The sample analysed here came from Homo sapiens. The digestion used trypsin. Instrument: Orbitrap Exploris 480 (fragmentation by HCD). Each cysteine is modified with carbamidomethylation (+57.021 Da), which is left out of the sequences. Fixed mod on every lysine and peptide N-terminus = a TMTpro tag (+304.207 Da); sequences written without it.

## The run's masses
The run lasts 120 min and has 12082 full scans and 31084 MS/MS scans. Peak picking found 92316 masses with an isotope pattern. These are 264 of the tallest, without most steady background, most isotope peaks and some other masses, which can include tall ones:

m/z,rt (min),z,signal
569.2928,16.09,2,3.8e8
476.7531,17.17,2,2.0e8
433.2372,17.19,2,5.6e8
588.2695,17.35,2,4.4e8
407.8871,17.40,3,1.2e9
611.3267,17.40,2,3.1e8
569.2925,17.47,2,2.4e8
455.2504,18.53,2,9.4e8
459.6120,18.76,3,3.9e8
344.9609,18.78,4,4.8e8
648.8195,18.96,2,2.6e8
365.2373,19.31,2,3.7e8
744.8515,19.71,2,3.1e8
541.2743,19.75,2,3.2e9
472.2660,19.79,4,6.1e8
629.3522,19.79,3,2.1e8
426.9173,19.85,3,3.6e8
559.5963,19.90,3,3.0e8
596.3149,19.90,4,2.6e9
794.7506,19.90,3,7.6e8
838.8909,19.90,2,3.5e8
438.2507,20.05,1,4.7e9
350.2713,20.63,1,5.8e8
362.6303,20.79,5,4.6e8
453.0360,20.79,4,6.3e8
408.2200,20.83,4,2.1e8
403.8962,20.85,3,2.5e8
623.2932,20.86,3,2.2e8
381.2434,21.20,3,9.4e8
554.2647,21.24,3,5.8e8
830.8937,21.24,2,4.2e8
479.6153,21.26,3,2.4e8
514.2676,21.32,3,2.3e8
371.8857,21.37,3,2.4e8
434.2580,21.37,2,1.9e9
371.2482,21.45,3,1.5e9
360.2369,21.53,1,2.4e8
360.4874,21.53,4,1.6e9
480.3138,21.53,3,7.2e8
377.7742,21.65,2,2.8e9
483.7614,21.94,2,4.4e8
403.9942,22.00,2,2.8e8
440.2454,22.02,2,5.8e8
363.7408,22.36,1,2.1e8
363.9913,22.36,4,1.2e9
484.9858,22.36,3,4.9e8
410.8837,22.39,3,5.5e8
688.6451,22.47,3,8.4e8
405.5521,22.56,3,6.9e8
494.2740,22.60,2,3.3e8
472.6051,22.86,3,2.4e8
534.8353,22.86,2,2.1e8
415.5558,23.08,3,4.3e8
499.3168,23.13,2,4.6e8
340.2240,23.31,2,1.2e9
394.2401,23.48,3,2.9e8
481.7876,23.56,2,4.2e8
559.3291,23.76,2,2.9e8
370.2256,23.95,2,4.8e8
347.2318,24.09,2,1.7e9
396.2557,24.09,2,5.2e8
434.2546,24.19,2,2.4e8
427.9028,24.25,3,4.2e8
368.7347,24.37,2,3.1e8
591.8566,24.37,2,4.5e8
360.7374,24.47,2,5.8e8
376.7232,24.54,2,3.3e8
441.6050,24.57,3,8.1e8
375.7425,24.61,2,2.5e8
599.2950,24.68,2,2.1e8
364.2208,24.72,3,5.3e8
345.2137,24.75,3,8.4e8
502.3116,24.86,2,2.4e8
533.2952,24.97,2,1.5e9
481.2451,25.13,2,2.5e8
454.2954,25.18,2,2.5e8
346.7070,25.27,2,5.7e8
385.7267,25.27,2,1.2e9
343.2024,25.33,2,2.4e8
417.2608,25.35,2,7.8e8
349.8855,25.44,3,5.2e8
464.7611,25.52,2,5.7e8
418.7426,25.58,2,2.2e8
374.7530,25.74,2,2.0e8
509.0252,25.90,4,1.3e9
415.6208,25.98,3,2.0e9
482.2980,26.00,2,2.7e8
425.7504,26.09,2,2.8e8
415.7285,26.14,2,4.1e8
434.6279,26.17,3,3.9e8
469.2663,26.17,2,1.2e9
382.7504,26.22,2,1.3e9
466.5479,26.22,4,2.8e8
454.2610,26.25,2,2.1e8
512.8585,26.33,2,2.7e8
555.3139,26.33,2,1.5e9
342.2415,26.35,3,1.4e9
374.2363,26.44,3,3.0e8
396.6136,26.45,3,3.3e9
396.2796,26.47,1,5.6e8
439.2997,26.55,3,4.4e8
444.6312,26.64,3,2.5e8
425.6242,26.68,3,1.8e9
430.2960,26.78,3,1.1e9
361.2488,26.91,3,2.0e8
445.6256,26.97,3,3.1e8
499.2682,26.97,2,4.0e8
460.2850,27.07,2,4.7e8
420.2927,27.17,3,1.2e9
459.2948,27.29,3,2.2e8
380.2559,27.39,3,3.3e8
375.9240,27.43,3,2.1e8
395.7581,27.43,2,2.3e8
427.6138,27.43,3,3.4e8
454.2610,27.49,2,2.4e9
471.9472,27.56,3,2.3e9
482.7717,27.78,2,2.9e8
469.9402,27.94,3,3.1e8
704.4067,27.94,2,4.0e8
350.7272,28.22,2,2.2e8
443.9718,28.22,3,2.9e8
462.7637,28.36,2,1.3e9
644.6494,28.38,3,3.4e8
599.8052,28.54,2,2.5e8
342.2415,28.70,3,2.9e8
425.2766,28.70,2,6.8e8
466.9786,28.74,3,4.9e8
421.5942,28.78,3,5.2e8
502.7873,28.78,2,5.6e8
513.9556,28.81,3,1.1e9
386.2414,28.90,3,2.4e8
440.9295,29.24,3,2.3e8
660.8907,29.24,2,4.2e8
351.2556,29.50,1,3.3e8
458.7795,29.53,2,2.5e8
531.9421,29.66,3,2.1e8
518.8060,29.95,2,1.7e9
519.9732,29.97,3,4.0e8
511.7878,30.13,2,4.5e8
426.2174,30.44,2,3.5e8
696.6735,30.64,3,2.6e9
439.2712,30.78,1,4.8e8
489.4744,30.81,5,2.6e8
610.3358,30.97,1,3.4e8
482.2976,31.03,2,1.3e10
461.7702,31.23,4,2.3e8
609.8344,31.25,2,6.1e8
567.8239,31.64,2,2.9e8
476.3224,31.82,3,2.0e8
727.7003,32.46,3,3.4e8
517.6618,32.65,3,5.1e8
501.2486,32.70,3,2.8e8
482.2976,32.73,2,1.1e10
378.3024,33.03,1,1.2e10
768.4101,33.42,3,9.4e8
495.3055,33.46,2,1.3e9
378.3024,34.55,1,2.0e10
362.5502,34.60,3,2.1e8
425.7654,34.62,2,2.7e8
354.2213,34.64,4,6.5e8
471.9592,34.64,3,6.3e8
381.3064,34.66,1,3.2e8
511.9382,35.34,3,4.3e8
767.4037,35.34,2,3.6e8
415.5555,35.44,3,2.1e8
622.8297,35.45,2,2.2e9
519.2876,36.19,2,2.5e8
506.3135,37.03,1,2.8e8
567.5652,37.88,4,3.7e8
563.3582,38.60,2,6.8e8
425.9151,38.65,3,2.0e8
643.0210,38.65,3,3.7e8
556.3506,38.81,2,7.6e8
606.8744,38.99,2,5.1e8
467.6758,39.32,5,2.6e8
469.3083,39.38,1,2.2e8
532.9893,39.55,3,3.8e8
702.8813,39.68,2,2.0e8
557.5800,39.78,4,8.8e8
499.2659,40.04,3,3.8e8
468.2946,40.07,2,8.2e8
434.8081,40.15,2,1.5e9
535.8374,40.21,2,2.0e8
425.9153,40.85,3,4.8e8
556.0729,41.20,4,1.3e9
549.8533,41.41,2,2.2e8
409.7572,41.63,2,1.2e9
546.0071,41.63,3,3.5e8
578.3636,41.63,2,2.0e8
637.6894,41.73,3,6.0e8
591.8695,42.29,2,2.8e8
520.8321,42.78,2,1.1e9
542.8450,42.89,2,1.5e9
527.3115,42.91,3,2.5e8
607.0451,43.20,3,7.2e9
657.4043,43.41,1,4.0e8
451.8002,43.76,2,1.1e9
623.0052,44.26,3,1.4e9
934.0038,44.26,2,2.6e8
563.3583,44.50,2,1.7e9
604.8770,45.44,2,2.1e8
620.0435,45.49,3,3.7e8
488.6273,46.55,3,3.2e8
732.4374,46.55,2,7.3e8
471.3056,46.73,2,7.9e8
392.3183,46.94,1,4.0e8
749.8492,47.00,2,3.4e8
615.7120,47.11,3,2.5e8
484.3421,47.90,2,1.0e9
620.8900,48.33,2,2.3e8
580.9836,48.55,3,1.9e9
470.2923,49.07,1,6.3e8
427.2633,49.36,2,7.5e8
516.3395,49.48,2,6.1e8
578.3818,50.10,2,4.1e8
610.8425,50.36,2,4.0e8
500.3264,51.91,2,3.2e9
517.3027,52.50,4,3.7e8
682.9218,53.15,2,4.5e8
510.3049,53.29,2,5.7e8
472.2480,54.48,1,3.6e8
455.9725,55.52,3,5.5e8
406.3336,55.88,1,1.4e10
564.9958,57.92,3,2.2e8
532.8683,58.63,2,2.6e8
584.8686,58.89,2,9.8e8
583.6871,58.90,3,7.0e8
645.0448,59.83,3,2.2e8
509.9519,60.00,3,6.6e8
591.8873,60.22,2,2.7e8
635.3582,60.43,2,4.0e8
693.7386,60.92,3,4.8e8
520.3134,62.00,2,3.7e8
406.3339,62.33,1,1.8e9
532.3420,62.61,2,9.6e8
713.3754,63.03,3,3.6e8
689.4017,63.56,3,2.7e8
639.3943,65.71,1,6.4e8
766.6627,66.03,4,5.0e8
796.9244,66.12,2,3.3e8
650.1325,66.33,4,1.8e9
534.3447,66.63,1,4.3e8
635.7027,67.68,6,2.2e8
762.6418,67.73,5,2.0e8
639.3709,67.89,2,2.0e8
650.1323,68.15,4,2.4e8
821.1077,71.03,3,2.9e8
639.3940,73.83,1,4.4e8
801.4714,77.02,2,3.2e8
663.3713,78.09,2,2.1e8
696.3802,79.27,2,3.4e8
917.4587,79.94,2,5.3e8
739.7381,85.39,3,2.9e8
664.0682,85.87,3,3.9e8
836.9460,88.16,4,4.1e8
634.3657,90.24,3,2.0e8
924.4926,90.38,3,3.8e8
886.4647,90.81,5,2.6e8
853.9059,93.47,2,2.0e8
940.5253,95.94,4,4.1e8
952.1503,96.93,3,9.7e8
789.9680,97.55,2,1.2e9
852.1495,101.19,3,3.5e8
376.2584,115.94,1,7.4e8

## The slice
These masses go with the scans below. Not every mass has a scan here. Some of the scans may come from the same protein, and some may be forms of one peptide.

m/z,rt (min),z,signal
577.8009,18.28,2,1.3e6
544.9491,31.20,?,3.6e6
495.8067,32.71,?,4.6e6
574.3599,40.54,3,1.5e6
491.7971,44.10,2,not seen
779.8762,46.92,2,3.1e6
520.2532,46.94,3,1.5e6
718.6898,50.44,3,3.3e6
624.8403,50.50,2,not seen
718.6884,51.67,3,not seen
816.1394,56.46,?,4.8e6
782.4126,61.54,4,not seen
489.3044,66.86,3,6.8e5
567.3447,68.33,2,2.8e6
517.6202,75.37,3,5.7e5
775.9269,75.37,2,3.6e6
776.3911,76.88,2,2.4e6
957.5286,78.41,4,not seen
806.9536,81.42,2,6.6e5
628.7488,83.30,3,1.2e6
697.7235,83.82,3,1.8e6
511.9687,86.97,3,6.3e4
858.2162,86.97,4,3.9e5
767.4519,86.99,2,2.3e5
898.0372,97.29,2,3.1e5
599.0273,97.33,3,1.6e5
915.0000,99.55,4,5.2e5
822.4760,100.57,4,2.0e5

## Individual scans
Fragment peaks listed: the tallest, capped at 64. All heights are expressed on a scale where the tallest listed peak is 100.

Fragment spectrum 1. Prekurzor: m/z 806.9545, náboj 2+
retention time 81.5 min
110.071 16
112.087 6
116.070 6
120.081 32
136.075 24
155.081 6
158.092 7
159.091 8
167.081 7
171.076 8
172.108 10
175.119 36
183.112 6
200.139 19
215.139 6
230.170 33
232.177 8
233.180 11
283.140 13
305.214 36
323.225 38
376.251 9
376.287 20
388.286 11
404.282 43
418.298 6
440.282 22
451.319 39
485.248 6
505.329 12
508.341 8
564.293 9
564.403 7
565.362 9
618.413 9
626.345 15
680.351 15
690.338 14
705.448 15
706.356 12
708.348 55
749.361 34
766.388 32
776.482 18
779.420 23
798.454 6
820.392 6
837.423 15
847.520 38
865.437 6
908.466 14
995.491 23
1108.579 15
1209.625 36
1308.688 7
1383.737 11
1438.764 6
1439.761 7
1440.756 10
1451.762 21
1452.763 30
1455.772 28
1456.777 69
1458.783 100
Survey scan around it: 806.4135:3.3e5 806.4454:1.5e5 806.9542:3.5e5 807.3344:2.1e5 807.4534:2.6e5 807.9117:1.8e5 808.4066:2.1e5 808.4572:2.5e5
First choice: VTLSAAPPSYFR
Confidence: 99%
From: Spondin-1 (SPON1, Q9HCB6)
Labelled peaks: imm(R-NH3) = 112.09, imm(F) = 120.08, imm(Y) = 136.08, y1-NH3 = 158.09, y1 = 175.12, intact tag = 305.21, a1 = 376.29, b1 = 404.28, y3 = 485.25, b2 = 505.33, b3 = 618.41, b4 = 705.45, y6-NH3 = 749.36, y6 = 766.39, b5 = 776.48, y7-NH3 = 820.39, y7 = 837.42, b6 = 847.52, y8 = 908.47, y9 = 995.49, y10 = 1108.58, y11 = 1209.63

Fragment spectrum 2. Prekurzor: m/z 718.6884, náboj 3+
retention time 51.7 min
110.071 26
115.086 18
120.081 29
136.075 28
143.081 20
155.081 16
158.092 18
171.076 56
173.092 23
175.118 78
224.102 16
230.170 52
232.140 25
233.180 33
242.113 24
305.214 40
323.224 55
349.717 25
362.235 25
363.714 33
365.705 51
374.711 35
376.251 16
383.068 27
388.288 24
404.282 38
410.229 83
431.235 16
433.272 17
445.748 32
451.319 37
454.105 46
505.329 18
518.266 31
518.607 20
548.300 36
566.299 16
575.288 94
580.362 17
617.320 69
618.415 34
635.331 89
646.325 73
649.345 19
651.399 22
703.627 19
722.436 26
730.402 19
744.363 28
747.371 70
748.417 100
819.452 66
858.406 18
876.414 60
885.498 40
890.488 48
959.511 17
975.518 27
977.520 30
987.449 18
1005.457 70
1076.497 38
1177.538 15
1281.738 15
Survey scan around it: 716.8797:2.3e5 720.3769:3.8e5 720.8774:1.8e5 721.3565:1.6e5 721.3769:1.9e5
First choice: AGN(+0.98)SLAASTAEETAGSAQGR
Confidence: 99%
From: Laminin subunit beta-2 (LAMB2, P55268)
Labelled peaks: internal AA-CO = 115.09, internal AA = 143.08, internal TA-H2O = 155.08, y1-NH3 = 158.09, internal TA = 173.09, y1 = 175.12, y2 = 232.14, intact tag = 305.21, b1 = 376.25, y4 = 431.24, b2 = 433.27, y5 = 518.27, b3 = 548.30, y6 = 575.29, b4-H2O = 617.32, b4 = 635.33, y7 = 646.33, b5-H2O = 730.40, y8 = 747.37, b5 = 748.42, b6 = 819.45, y9-H2O = 858.41, y9 = 876.41, b7 = 890.49, b8-H2O = 959.51, b8 = 977.52, y10-H2O = 987.45, y10 = 1005.46, y11 = 1076.50, y12 = 1177.54

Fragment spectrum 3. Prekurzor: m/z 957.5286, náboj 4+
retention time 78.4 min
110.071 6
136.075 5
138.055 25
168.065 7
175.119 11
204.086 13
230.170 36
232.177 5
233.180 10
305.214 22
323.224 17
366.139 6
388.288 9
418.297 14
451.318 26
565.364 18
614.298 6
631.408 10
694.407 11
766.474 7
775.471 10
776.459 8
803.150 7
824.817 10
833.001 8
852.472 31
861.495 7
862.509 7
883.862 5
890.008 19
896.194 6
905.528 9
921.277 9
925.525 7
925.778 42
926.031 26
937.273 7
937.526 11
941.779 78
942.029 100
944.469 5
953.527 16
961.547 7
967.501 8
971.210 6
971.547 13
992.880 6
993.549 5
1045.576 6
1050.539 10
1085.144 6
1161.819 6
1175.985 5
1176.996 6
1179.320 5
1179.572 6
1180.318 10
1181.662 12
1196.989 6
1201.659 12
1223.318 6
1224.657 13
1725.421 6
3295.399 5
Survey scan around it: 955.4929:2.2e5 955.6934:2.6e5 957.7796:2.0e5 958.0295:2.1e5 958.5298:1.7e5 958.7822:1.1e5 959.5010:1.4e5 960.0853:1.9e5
First choice: LNVTEQEKIDKLM(+15.99)IEM(+15.99)DGTENK
Confidence: 90%
From: Alpha-enolase (ENO1, P06733)
Labelled peaks: intact tag = 305.21, b1 = 418.30, y1 = 451.32, y2 = 565.36, b3 = 631.41, y3 = 694.41, b12+++ = 775.47, y5 = 852.47, b5 = 861.50, b10++ = 890.01, y6 = 967.50, b6-H2O = 971.55, y7-CH4SO = 1050.54, y8-CH4SO = 1179.57

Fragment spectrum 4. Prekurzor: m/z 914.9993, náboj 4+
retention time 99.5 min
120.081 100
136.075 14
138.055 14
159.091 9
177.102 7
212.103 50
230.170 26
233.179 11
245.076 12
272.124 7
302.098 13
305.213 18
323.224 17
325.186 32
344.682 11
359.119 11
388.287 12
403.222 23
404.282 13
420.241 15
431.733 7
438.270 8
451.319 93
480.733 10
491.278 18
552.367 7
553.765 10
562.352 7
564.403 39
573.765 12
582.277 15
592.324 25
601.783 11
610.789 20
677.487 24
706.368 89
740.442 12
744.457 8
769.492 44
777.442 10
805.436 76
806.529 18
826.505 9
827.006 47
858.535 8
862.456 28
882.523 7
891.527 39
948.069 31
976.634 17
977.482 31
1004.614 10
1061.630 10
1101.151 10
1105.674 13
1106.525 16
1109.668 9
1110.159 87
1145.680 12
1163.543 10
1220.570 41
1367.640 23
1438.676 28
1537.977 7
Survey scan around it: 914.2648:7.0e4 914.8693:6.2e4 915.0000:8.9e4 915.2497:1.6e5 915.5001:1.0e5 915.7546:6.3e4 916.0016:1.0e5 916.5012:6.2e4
First choice: DATNVGDEGGFAPNILEN(+0.98)KEGLELLK
Confidence: 99%
From: Alpha-enolase (ENO1, P06733)
Labelled peaks: imm(F) = 120.08, internal PN = 212.10, internal DE = 245.08, internal VGD = 272.12, internal GDE = 302.10, intact tag = 305.21, internal PNI = 325.19, internal GDEG = 359.12, b1 = 420.24, internal PNIL = 438.27, y1 = 451.32, b2 = 491.28, internal KE = 562.35, y2 = 564.40, b3 = 592.32, y3 = 677.49, b4 = 706.37, y14+++ = 740.44, y8++ = 769.49, a5 = 777.44, b5 = 805.44, y4 = 806.53, y9++ = 827.01, b6 = 862.46, y10-H2O++ = 882.52, y10++ = 891.53, y11++ = 948.07, y6 = 976.63, b7 = 977.48, y12++ = 1004.61, y13++ = 1061.63, y14-H2O++ = 1101.15, y7 = 1105.67, b8 = 1106.53, y14++ = 1110.16, y15++ = 1145.68, b9 = 1163.54, b10 = 1220.57, b11 = 1367.64, b12 = 1438.68, y8 = 1537.98

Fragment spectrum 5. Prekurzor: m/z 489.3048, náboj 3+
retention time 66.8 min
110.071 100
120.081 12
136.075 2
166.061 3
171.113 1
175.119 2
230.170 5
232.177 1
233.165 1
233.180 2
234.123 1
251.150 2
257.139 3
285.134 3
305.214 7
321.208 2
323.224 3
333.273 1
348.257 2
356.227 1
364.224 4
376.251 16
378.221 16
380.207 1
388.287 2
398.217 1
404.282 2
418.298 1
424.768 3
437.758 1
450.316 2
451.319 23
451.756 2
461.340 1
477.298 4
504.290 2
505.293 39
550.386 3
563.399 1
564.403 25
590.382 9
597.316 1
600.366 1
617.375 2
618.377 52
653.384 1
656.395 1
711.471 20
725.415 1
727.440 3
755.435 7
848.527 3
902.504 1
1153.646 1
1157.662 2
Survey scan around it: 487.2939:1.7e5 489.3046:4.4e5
First choice: AEIHFLK
Confidence: 99%
From: Integrin alpha-7 (ITGA7, Q13683)
Labelled peaks: imm(H) = 110.07, imm(F) = 120.08, internal IH = 251.15, internal HF-CO = 257.14, internal HF = 285.13, intact tag = 305.21, y5+++ = 321.21, a1 = 348.26, y6+++ = 364.22, b1 = 376.25, b4++ = 378.22, internal IHF = 398.22, y4++ = 424.77, y1 = 451.32, b5++ = 451.76, a2 = 477.30, b2 = 505.29, y2 = 564.40, a3 = 590.38, b3-H2O = 600.37, b3 = 618.38, y3 = 711.47, a4 = 727.44, b4 = 755.44, y4 = 848.53, b5 = 902.50

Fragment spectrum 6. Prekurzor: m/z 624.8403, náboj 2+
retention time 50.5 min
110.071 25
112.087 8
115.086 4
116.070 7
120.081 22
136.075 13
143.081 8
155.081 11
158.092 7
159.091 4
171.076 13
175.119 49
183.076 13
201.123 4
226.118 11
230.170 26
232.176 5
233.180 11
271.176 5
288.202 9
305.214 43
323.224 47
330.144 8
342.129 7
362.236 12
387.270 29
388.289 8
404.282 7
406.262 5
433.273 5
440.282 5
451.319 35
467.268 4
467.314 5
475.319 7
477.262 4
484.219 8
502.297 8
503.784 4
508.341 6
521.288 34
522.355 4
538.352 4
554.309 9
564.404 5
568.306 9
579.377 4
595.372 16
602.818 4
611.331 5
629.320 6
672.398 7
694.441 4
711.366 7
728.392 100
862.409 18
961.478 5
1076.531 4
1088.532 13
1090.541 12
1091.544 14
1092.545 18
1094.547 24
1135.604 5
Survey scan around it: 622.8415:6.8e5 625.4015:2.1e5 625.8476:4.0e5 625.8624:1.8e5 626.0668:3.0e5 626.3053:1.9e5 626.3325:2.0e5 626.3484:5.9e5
First choice: TDPEDVIR
Confidence: 99%
From: Myosin regulatory light polypeptide 9 (MYL9, P24844) (or a close relative)
Labelled peaks: imm(R-NH3) = 112.09, y1-NH3 = 158.09, y1 = 175.12, y2-NH3 = 271.18, y2 = 288.20, intact tag = 305.21, internal DPE = 342.13, y3 = 387.27, b1 = 406.26, y4 = 502.30, b2 = 521.29, y6-NH3 = 711.37, y6 = 728.39, b5 = 862.41, b6 = 961.48

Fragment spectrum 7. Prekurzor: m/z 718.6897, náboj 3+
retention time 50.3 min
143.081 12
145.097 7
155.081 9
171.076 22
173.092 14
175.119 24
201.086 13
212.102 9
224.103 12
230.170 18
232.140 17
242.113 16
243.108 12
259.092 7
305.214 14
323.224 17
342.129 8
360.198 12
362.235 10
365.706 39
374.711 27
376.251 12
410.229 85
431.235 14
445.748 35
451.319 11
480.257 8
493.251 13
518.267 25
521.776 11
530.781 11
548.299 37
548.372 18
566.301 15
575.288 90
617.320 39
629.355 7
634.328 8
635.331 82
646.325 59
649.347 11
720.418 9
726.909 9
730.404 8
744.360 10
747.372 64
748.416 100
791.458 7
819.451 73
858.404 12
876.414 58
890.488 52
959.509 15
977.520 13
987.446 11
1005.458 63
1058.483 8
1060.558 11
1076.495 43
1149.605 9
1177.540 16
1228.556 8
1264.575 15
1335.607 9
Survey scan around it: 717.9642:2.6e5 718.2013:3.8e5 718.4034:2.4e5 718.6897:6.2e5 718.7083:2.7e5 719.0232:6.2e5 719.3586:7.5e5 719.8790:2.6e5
The same precursor as scan 2. Recurring here: that scan's y5, y6, y7, y8, y9, y10, y11 and y12.
First choice: AGN(+0.98)SLAASTAEETAGSAQGR
Confidence: 98%
From: Laminin subunit beta-2 (LAMB2, P55268)
Labelled peaks: internal AA = 143.08, internal TA-CO = 145.10, internal TA-H2O = 155.08, internal TA = 173.09, y1 = 175.12, internal AE = 201.09, y2 = 232.14, internal EE = 259.09, intact tag = 305.21, y3 = 360.20, b1 = 376.25, y4 = 431.24, y5 = 518.27, b3 = 548.30, y6 = 575.29, b4-H2O = 617.32, b4 = 635.33, y7 = 646.33, a5 = 720.42, b5-H2O = 730.40, y8 = 747.37, b5 = 748.42, a6 = 791.46, b6 = 819.45, y9-H2O = 858.40, y9 = 876.41, b7 = 890.49, b8-H2O = 959.51, b8 = 977.52, y10-H2O = 987.45, y10 = 1005.46, y11-H2O = 1058.48, b9-H2O = 1060.56, y11 = 1076.50, b10 = 1149.61, y12 = 1177.54, y13 = 1264.58, y14 = 1335.61

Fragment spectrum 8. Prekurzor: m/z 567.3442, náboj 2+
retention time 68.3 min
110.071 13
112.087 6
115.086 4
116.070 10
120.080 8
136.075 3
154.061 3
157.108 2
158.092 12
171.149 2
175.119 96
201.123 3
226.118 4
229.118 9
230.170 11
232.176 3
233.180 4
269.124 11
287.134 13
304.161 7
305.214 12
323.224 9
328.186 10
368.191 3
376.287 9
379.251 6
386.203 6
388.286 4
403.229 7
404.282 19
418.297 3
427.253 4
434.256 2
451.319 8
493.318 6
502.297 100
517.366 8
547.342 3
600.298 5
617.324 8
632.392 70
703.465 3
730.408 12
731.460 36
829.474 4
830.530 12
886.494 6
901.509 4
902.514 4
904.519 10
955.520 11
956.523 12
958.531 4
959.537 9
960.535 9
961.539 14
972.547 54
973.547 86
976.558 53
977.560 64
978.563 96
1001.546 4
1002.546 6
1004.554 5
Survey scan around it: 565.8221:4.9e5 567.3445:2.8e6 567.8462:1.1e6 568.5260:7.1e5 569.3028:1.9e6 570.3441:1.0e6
First choice: VLDVVER
Confidence: 99%
From: Laminin subunit beta-2 (LAMB2, P55268) (or a close relative)
Labelled peaks: imm(R-NH3) = 112.09, y1-H2O = 157.11, y1-NH3 = 158.09, y1 = 175.12, internal LD-CO = 201.12, internal LD = 229.12, y2-NH3 = 287.13, y2 = 304.16, intact tag = 305.21, internal LDV = 328.19, a1 = 376.29, y3-NH3 = 386.20, y3 = 403.23, b1 = 404.28, internal LDVV = 427.25, y4 = 502.30, b2 = 517.37, y5-NH3 = 600.30, y5 = 617.32, b3 = 632.39, a4 = 703.47, y6 = 730.41, b4 = 731.46, b5 = 830.53

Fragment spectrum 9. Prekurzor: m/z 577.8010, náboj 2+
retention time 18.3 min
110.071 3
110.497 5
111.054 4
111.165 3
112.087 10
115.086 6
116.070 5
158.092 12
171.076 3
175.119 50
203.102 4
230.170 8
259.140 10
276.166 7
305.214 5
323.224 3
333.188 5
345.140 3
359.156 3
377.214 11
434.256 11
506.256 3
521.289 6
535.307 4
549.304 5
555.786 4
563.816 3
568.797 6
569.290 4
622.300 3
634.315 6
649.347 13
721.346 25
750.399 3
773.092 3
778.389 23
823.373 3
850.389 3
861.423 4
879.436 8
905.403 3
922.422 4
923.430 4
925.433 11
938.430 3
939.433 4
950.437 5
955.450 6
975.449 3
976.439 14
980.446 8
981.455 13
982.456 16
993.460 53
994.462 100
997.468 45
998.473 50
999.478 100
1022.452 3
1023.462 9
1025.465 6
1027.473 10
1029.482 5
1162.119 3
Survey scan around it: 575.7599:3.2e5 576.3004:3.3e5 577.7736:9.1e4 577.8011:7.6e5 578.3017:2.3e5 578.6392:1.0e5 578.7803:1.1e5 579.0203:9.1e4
First choice: ESQETTR
Confidence: 99%
From: Girdin (CCDC88A, Q3V6T2)
Labelled peaks: imm(R-NH3) = 112.09, y1-NH3 = 158.09, y1 = 175.12, y2-NH3 = 259.14, y2 = 276.17, intact tag = 305.21, internal SQE = 345.14, internal QET = 359.16, y3 = 377.21, b1 = 434.26, y4 = 506.26, b2 = 521.29, parent-H2O++ = 568.80, parent-NH3++ = 569.29, y5 = 634.32, b3 = 649.35, y6 = 721.35, a4 = 750.40, b4 = 778.39, b5-H2O = 861.42, b5 = 879.44

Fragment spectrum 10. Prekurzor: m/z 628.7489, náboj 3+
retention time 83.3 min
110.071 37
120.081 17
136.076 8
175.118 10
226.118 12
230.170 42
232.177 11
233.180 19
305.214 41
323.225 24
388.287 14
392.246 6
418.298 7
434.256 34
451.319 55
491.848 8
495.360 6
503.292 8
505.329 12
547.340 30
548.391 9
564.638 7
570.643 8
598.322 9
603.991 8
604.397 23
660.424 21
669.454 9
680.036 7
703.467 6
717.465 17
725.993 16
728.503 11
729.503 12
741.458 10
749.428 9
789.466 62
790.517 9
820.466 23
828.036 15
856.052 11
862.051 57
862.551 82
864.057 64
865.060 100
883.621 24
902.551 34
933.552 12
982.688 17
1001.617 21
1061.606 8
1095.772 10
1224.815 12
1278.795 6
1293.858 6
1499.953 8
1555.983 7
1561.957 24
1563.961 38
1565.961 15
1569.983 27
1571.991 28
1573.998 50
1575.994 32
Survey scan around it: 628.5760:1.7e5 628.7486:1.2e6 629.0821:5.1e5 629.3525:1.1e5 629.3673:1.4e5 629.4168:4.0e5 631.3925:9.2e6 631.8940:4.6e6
First choice: ELLEIVKK
Confidence: 99%
From: S-adenosylmethionine synthase isoform type-2 (MAT2A, P31153)
Labelled peaks: intact tag = 305.21, b1 = 434.26, y1 = 451.32, y3++ = 491.85, b2 = 547.34, y4++ = 548.39, y5-NH3++ = 604.40, b3 = 660.42, y6++ = 669.45, b7++ = 717.47, y7++ = 725.99, b4 = 789.47, y2 = 883.62, b5 = 902.55, y3 = 982.69, b6 = 1001.62, y4 = 1095.77, y5 = 1224.82

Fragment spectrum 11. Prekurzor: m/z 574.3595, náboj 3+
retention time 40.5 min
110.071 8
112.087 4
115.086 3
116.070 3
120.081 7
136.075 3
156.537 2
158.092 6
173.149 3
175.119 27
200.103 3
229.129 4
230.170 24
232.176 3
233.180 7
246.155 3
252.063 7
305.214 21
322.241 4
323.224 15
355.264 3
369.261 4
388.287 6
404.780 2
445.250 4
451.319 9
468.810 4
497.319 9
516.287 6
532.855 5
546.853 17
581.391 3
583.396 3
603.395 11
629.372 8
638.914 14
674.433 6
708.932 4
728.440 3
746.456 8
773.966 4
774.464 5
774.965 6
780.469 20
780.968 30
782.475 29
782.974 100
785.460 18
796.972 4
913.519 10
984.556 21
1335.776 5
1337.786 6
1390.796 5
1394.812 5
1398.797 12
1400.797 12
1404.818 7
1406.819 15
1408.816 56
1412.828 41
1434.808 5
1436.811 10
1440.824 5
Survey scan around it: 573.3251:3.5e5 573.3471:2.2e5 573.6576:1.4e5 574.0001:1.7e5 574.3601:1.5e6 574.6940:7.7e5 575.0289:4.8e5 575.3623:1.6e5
First choice: KAQGVLAAQAR
Confidence: 99%
From: Laminin subunit beta-2 (LAMB2, P55268)
Labelled peaks: imm(R-NH3) = 112.09, y1-NH3 = 158.09, y1 = 175.12, y2-NH3 = 229.13, y2 = 246.16, intact tag = 305.21, b1++ = 369.26, b2++ = 404.78, y4 = 445.25, b3++ = 468.81, b4++ = 497.32, y5 = 516.29, b5++ = 546.85, b6++ = 603.40, y6 = 629.37, b7++ = 638.91, b8++ = 674.43, y7 = 728.44, y8 = 785.46, y9 = 913.52, y10 = 984.56

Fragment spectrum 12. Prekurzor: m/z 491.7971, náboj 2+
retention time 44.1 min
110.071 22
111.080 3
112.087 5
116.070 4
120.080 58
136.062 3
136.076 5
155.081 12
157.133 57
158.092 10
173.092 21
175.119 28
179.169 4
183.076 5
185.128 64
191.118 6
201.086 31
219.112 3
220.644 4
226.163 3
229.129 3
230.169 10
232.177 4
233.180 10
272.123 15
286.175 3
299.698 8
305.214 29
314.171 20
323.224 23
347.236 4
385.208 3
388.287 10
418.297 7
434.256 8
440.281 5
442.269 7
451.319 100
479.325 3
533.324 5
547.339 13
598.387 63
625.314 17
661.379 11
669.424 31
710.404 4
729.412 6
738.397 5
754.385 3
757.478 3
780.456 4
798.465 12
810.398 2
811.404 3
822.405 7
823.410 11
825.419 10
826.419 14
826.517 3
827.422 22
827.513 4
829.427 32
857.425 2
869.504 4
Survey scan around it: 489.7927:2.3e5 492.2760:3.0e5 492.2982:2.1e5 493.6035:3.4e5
First choice: none found

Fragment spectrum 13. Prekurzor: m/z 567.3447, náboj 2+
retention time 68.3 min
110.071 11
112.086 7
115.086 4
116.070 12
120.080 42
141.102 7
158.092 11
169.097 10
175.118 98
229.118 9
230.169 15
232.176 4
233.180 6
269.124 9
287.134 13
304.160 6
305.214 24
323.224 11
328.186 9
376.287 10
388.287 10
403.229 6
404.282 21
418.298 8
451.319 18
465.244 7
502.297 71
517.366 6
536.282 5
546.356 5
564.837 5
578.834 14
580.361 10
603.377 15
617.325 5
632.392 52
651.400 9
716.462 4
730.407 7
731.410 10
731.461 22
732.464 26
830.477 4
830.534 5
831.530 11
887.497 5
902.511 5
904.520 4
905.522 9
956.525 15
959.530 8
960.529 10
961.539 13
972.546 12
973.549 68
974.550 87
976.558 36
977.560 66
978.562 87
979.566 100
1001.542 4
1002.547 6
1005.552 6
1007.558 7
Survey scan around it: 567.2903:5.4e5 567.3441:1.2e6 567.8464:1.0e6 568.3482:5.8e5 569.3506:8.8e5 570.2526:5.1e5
Same precursor as scan 8 and at about the same time. Shared peaks include scan 8's b4, b5, y1, y2, y3, y4, y5 and y6.
First choice: VLDVVER
Confidence: 99%
From: Laminin subunit beta-2 (LAMB2, P55268) (or a close relative)
Labelled peaks: imm(R-NH3) = 112.09, y1-NH3 = 158.09, y1 = 175.12, y2-NH3 = 287.13, y2 = 304.16, intact tag = 305.21, internal LDV = 328.19, a1 = 376.29, y3 = 403.23, b1 = 404.28, y4 = 502.30, b2 = 517.37, y5 = 617.33, b3 = 632.39, y6 = 730.41, b4 = 731.46, b5 = 830.53

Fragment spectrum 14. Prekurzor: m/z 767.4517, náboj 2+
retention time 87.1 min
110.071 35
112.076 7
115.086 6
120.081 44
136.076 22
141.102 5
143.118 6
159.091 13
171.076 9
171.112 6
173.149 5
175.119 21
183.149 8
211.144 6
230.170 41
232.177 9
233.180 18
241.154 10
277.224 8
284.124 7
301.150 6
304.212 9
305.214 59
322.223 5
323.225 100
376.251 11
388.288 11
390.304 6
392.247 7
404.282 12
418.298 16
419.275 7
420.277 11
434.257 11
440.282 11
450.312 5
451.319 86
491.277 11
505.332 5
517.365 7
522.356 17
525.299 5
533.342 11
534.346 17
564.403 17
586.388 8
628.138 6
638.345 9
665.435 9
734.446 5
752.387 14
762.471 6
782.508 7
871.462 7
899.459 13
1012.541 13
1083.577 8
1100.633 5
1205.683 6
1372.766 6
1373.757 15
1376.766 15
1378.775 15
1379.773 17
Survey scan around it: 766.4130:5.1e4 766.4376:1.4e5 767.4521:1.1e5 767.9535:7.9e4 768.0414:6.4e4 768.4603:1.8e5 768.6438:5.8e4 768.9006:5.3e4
First choice: EGFNFLAK
Confidence: 99%
From: Ubiquitin-like modifier-activating enzyme ATG7 (ATG7, O95352)
Labelled peaks: imm(F) = 120.08, intact tag = 305.21, b1 = 434.26, y1 = 451.32, b2 = 491.28, y2-NH3 = 505.33, y2 = 522.36, b3 = 638.35, b4 = 752.39, y4 = 782.51, a5 = 871.46, b5 = 899.46, b6 = 1012.54, b7 = 1083.58, y7 = 1100.63

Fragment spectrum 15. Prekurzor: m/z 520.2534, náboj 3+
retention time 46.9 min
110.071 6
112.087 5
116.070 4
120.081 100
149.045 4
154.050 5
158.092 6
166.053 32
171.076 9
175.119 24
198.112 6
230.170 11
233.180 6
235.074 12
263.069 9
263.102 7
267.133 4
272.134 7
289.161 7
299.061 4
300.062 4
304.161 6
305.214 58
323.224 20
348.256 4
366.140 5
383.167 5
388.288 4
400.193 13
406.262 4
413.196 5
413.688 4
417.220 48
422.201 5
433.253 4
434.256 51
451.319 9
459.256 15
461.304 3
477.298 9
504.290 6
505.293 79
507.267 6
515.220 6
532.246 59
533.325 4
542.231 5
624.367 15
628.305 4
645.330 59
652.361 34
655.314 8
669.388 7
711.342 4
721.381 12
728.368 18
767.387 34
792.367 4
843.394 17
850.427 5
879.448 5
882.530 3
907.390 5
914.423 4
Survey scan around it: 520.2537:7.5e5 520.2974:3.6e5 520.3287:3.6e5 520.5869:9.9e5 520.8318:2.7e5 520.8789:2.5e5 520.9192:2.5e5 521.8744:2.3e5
First choice: EAFN(+0.98)M(+15.99)IDQNR
Confidence: 99%
From: Myosin regulatory light polypeptide 9 (MYL9, P24844) (or a close relative)
Labelled peaks: imm(R-NH3) = 112.09, imm(F) = 120.08, y1-NH3 = 158.09, y1 = 175.12, internal N(+0.98)M(+15.99)-CO = 235.07, internal N(+0.98)M(+15.99) = 263.07, internal FN(+0.98) = 263.10, y2-NH3 = 272.13, y2 = 289.16, intact tag = 305.21, y3-NH3 = 400.19, a1 = 406.26, y3 = 417.22, b1 = 434.26, a2 = 477.30, b2 = 505.29, y4-NH3 = 515.22, y4 = 532.25, a3 = 624.37, y5-NH3 = 628.31, y5 = 645.33, b3 = 652.36, y6-CH4SO = 728.37, b4 = 767.39, y6 = 792.37, y7-CH4SO = 843.39, b5-CH4SO = 850.43, y7 = 907.39, b5 = 914.42

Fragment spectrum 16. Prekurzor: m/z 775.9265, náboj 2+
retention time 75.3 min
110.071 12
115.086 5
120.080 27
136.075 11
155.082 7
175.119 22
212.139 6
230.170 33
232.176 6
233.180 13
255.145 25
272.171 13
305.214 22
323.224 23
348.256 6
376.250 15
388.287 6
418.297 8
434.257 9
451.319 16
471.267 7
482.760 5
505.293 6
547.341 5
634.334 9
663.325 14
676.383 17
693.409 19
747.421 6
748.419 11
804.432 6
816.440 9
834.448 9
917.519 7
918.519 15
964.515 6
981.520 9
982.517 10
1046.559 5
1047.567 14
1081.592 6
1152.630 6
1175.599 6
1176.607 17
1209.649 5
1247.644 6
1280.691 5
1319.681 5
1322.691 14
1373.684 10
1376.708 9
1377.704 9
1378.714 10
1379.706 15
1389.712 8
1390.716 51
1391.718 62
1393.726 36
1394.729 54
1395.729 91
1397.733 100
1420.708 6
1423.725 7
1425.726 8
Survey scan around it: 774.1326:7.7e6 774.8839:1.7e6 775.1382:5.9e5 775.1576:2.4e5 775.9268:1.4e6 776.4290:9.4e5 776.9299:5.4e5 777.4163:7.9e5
First choice: AEELSFVAGAPR
Confidence: 99%
From: Integrin alpha-7 (ITGA7, Q13683)
Labelled peaks: imm(F) = 120.08, y1 = 175.12, y2-NH3 = 255.15, y2 = 272.17, intact tag = 305.21, a1 = 348.26, b1 = 376.25, y5 = 471.27, b2 = 505.29, b3 = 634.33, b4 = 747.42, y8 = 804.43, b5-H2O = 816.44, b5 = 834.45, y9 = 917.52, b6 = 981.52, b6 13C = 982.52, y10 = 1046.56, y11 = 1175.60

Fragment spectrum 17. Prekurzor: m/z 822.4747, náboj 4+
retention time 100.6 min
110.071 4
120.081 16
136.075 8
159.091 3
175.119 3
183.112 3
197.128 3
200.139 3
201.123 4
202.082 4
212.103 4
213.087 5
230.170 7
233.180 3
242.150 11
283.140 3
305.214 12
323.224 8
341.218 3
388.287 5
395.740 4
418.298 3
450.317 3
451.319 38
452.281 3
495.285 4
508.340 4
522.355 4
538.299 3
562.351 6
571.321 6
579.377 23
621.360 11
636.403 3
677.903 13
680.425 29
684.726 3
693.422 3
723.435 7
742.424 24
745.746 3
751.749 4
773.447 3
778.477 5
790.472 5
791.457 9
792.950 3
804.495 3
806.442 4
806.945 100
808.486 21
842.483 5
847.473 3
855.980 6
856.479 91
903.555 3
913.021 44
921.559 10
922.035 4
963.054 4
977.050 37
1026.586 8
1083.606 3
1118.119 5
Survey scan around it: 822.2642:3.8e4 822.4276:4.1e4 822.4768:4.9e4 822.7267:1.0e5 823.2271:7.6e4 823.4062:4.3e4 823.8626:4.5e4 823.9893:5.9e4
First choice: LTPRPTAAELEEVLQVNSLIQTQK
Confidence: 99%
From: Extended synaptotagmin-1 (ESYT1, Q9BSJ8)
Labelled peaks: internal SL-H2O = 183.11, internal SL = 201.12, internal NS = 202.08, internal LQ = 242.15, intact tag = 305.21, internal VLQ = 341.22, y4-H2O++ = 395.74, b1 = 418.30, y1 = 451.32, y5-H2O++ = 452.28, y2-NH3 = 562.35, y2 = 579.38, b9++ = 621.36, b10++ = 677.90, y3 = 680.43, b11++ = 742.42, y4-H2O = 790.47, y4-NH3 = 791.46, b12++ = 806.95, y4 = 808.49, b13-H2O++ = 847.47, b13++ = 856.48, y5-H2O = 903.56, b14++ = 913.02, y5 = 921.56, b15++ = 977.05, b16++ = 1026.59, b17++ = 1083.61, b18-H2O++ = 1118.12

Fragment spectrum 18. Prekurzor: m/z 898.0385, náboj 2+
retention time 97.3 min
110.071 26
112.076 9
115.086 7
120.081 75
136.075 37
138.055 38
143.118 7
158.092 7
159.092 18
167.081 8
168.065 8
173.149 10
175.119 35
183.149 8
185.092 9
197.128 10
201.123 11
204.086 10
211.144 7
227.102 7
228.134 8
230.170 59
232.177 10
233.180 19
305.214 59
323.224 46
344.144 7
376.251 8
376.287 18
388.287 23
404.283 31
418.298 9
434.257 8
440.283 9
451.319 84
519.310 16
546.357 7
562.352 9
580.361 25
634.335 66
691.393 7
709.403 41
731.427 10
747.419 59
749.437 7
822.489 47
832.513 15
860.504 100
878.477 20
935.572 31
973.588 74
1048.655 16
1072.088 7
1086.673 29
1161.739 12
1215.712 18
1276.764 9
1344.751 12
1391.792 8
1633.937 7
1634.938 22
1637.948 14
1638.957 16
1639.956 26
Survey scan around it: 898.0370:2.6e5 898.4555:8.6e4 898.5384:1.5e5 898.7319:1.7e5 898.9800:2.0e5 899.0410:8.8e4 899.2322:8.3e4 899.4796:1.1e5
First choice: VDDLLIIEEK
Confidence: 99%
From: Cytoplasmic dynein 1 heavy chain 1 (DYNC1H1, Q14204)
Labelled peaks: intact tag = 305.21, internal DDL = 344.14, a1 = 376.29, b1 = 404.28, y1 = 451.32, b2 = 519.31, y2-H2O = 562.35, y2 = 580.36, b3 = 634.34, y3-H2O = 691.39, y3 = 709.40, b4 = 747.42, y4 = 822.49, a5 = 832.51, b5 = 860.50, y5 = 935.57, b6 = 973.59, y6 = 1048.66, b7 = 1086.67, y7 = 1161.74, b8 = 1215.71, y8 = 1276.76, b9 = 1344.75, y9 = 1391.79

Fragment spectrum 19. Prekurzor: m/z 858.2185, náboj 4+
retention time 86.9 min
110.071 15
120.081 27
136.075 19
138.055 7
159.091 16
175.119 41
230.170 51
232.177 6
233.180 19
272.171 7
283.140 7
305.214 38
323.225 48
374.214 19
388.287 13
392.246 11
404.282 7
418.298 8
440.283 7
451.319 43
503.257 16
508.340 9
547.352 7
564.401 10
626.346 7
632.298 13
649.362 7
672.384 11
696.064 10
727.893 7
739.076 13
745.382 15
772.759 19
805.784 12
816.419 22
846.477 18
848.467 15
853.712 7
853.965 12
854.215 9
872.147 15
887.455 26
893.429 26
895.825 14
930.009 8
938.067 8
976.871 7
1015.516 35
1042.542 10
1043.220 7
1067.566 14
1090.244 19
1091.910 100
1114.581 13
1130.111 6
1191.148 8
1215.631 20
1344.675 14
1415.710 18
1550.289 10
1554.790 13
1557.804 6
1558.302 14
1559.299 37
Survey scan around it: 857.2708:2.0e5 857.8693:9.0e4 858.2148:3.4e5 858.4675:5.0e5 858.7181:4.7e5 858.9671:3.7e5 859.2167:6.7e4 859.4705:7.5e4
First choice: SWAEDEKQKAETVQAALEEAQR
Confidence: 99%
From: Laminin subunit beta-2 (LAMB2, P55268)
Labelled peaks: imm(W) = 159.09, y1 = 175.12, intact tag = 305.21, y3 = 374.21, b1 = 392.25, y4 = 503.26, y5 = 632.30, b3 = 649.36, b9+++ = 672.38, b10+++ = 696.06, b7++ = 727.89, b11+++ = 739.08, y6 = 745.38, b12+++ = 772.76, b13+++ = 805.78, y7 = 816.42, y17+++ = 846.48, b14+++ = 848.47, parent-H2O++++ = 853.71, parent-NH3++++ = 853.97, parent-NH3++++ 13C = 854.22, b15+++ = 872.15, y8 = 887.46, b5 = 893.43, b16+++ = 895.83, y9 = 1015.52, b20+++ = 1043.22, y10 = 1114.58, y11 = 1215.63, y12 = 1344.68, y13 = 1415.71

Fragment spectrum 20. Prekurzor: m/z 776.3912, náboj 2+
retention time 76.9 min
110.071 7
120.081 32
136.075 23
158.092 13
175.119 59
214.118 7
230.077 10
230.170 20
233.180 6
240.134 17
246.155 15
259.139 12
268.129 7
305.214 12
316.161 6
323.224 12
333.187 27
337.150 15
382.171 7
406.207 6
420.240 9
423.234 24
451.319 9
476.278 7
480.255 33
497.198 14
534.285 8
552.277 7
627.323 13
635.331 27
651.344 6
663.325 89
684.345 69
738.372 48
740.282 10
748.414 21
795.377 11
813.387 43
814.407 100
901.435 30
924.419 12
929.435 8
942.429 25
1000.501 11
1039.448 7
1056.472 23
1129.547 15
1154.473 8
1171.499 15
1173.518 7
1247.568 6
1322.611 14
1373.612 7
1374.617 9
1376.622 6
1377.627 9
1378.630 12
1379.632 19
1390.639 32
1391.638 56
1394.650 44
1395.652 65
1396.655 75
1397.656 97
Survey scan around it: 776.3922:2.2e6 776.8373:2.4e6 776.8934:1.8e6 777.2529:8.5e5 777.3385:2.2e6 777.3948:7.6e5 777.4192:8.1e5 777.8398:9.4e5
First choice: GNFN(+0.98)YVEFTR
Confidence: 99%
From: Myosin regulatory light polypeptide 9 (MYL9, P24844)
Labelled peaks: imm(F) = 120.08, imm(Y) = 136.08, y1-NH3 = 158.09, y1 = 175.12, y2-NH3 = 259.14, intact tag = 305.21, y3-NH3 = 406.21, y3 = 423.23, b2 = 476.28, y4 = 552.28, y5 = 651.34, b4 = 738.37, y6 = 814.41, b5 = 901.44, y7 = 929.44, b6 = 1000.50, b7 = 1129.55, y9-NH3 = 1173.52

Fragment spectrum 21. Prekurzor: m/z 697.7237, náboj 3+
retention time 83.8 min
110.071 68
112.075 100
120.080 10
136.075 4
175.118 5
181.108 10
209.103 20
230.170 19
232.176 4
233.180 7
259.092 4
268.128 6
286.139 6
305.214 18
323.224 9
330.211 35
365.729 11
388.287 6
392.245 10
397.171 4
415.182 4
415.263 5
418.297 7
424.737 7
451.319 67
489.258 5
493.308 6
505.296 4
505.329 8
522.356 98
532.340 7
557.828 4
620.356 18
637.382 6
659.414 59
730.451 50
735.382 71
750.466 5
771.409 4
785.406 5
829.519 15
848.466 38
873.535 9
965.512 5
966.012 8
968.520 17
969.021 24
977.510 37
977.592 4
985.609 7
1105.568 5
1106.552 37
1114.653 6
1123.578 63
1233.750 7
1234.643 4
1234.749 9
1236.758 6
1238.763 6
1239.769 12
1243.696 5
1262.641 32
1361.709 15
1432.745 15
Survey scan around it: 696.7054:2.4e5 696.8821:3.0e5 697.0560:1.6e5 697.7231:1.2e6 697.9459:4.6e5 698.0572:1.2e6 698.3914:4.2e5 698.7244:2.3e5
First choice: SGSQALEVTRERAINR
Confidence: 45%
From: Disheveled-associated activator of morphogenesis 2 (DAAM2, Q86T65), if the peptide is right
Labelled peaks: y1 = 175.12, intact tag = 305.21, b1 = 392.25, y9++ = 557.83, b5 = 735.38, b6 = 848.47, b7 = 977.51, y9 = 1114.65, y10 = 1243.70

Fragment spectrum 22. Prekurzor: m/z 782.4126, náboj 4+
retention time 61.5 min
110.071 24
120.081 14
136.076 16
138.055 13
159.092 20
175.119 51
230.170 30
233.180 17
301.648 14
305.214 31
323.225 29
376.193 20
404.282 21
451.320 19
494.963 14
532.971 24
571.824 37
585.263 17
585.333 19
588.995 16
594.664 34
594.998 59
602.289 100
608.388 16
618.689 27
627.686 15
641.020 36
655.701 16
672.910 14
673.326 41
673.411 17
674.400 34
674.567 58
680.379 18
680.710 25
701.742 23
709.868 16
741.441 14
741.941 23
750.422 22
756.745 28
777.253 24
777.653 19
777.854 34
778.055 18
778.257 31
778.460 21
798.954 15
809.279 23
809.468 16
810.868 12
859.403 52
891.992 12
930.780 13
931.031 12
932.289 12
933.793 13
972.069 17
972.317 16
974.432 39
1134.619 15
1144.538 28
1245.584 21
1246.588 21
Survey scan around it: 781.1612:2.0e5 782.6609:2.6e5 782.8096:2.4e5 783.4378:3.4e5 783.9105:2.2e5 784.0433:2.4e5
First choice: VHELKEHN(+0.98)GQVTGIDWAPESNR selected as M+1
Confidence: 90%
From: Actin-related protein 2/3 complex subunit 1B (ARPC1B, O15143)
Labelled peaks: imm(H) = 110.07, imm(W) = 159.09, y1 = 175.12, y5++ = 301.65, intact tag = 305.21, y3 = 376.19, b1 = 404.28, b8+++ = 532.97, y5-NH3 = 585.26, b10+++ = 594.66, b10+++ 13C = 595.00, y5 = 602.29, b5++ = 608.39, b11+++ = 627.69, b6++ = 672.91, y6 = 673.33, b6++ 13C = 673.41, b13+++ = 680.38, b13+++ 13C = 680.71, b7++ = 741.44, b7++ 13C = 741.94, parent-H2O++++ = 777.65, b8++ = 798.95, y7 = 859.40, y8 = 974.43, y10 = 1144.54, y11 = 1245.58, y11 13C = 1246.59

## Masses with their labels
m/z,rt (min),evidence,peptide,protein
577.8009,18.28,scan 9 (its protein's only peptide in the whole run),ESQETTR,CCDC88A (rests on one peptide)
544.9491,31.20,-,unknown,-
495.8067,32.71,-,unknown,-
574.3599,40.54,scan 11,KAQGVLAAQAR,LAMB2
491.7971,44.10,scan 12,unknown,-
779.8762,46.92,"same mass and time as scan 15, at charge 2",EAFN(+0.98)M(+15.99)IDQNR,MYL9 (or a close relative)
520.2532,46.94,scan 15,EAFN(+0.98)M(+15.99)IDQNR,MYL9 (or a close relative)
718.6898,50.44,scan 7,AGN(+0.98)SLAASTAEETAGSAQGR,LAMB2
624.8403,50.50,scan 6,TDPEDVIR,MYL9 (or a close relative)
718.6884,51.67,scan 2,AGN(+0.98)SLAASTAEETAGSAQGR,LAMB2
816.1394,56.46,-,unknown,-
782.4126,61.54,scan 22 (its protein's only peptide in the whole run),VHELKEHN(+0.98)GQVTGIDWAPESNR selected as M+1,ARPC1B (rests on one peptide)
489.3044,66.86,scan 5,AEIHFLK,ITGA7
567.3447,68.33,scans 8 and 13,VLDVVER,LAMB2 (or a close relative)
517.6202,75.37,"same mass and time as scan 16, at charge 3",AEELSFVAGAPR,ITGA7
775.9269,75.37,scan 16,AEELSFVAGAPR,ITGA7
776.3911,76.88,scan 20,GNFN(+0.98)YVEFTR,MYL9
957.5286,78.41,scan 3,LNVTEQEKIDKLM(+15.99)IEM(+15.99)DGTENK,ENO1
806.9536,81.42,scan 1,VTLSAAPPSYFR,SPON1
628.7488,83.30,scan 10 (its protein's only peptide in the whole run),ELLEIVKK,MAT2A (rests on one peptide)
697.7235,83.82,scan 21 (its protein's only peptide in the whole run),SGSQALEVTRERAINR (only a guess),"DAAM2, if the peptide is right (rests on one peptide)"
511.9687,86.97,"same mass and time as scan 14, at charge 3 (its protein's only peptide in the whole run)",EGFNFLAK,ATG7 (rests on one peptide)
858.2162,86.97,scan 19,SWAEDEKQKAETVQAALEEAQR,LAMB2
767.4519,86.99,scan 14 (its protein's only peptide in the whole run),EGFNFLAK,ATG7 (rests on one peptide)
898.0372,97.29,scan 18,VDDLLIIEEK,DYNC1H1
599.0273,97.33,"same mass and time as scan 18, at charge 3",VDDLLIIEEK,DYNC1H1
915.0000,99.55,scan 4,DATNVGDEGGFAPNILEN(+0.98)KEGLELLK,ENO1
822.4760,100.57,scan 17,LTPRPTAAELEEVLQVNSLIQTQK,ESYT1

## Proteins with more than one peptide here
- Scans 2, 7, 8, 11, 13 and 19: 4 peptides of Laminin subunit beta-2 (LAMB2, P55268). These scans cover residues 578-584, 1595-1616, 1675-1694 and 1720-1730 of its 1798 residues. 1 of the peptides could also come from a close relative.
- Scans 3 and 4: 2 peptides of Alpha-enolase (ENO1, P06733). These scans cover residues 82-103 and 203-228 of its 434 residues.
- Scans 5 and 16: 2 peptides of Integrin alpha-7 (ITGA7, Q13683). These scans cover residues 320-331 and 672-678 of its 1181 residues.
- Scans 6, 15 and 20: 3 peptides of Myosin regulatory light polypeptide 9 (MYL9, P24844). These scans cover residues 36-45, 97-104 and 152-161 of its 172 residues. 2 of the peptides could also come from a close relative.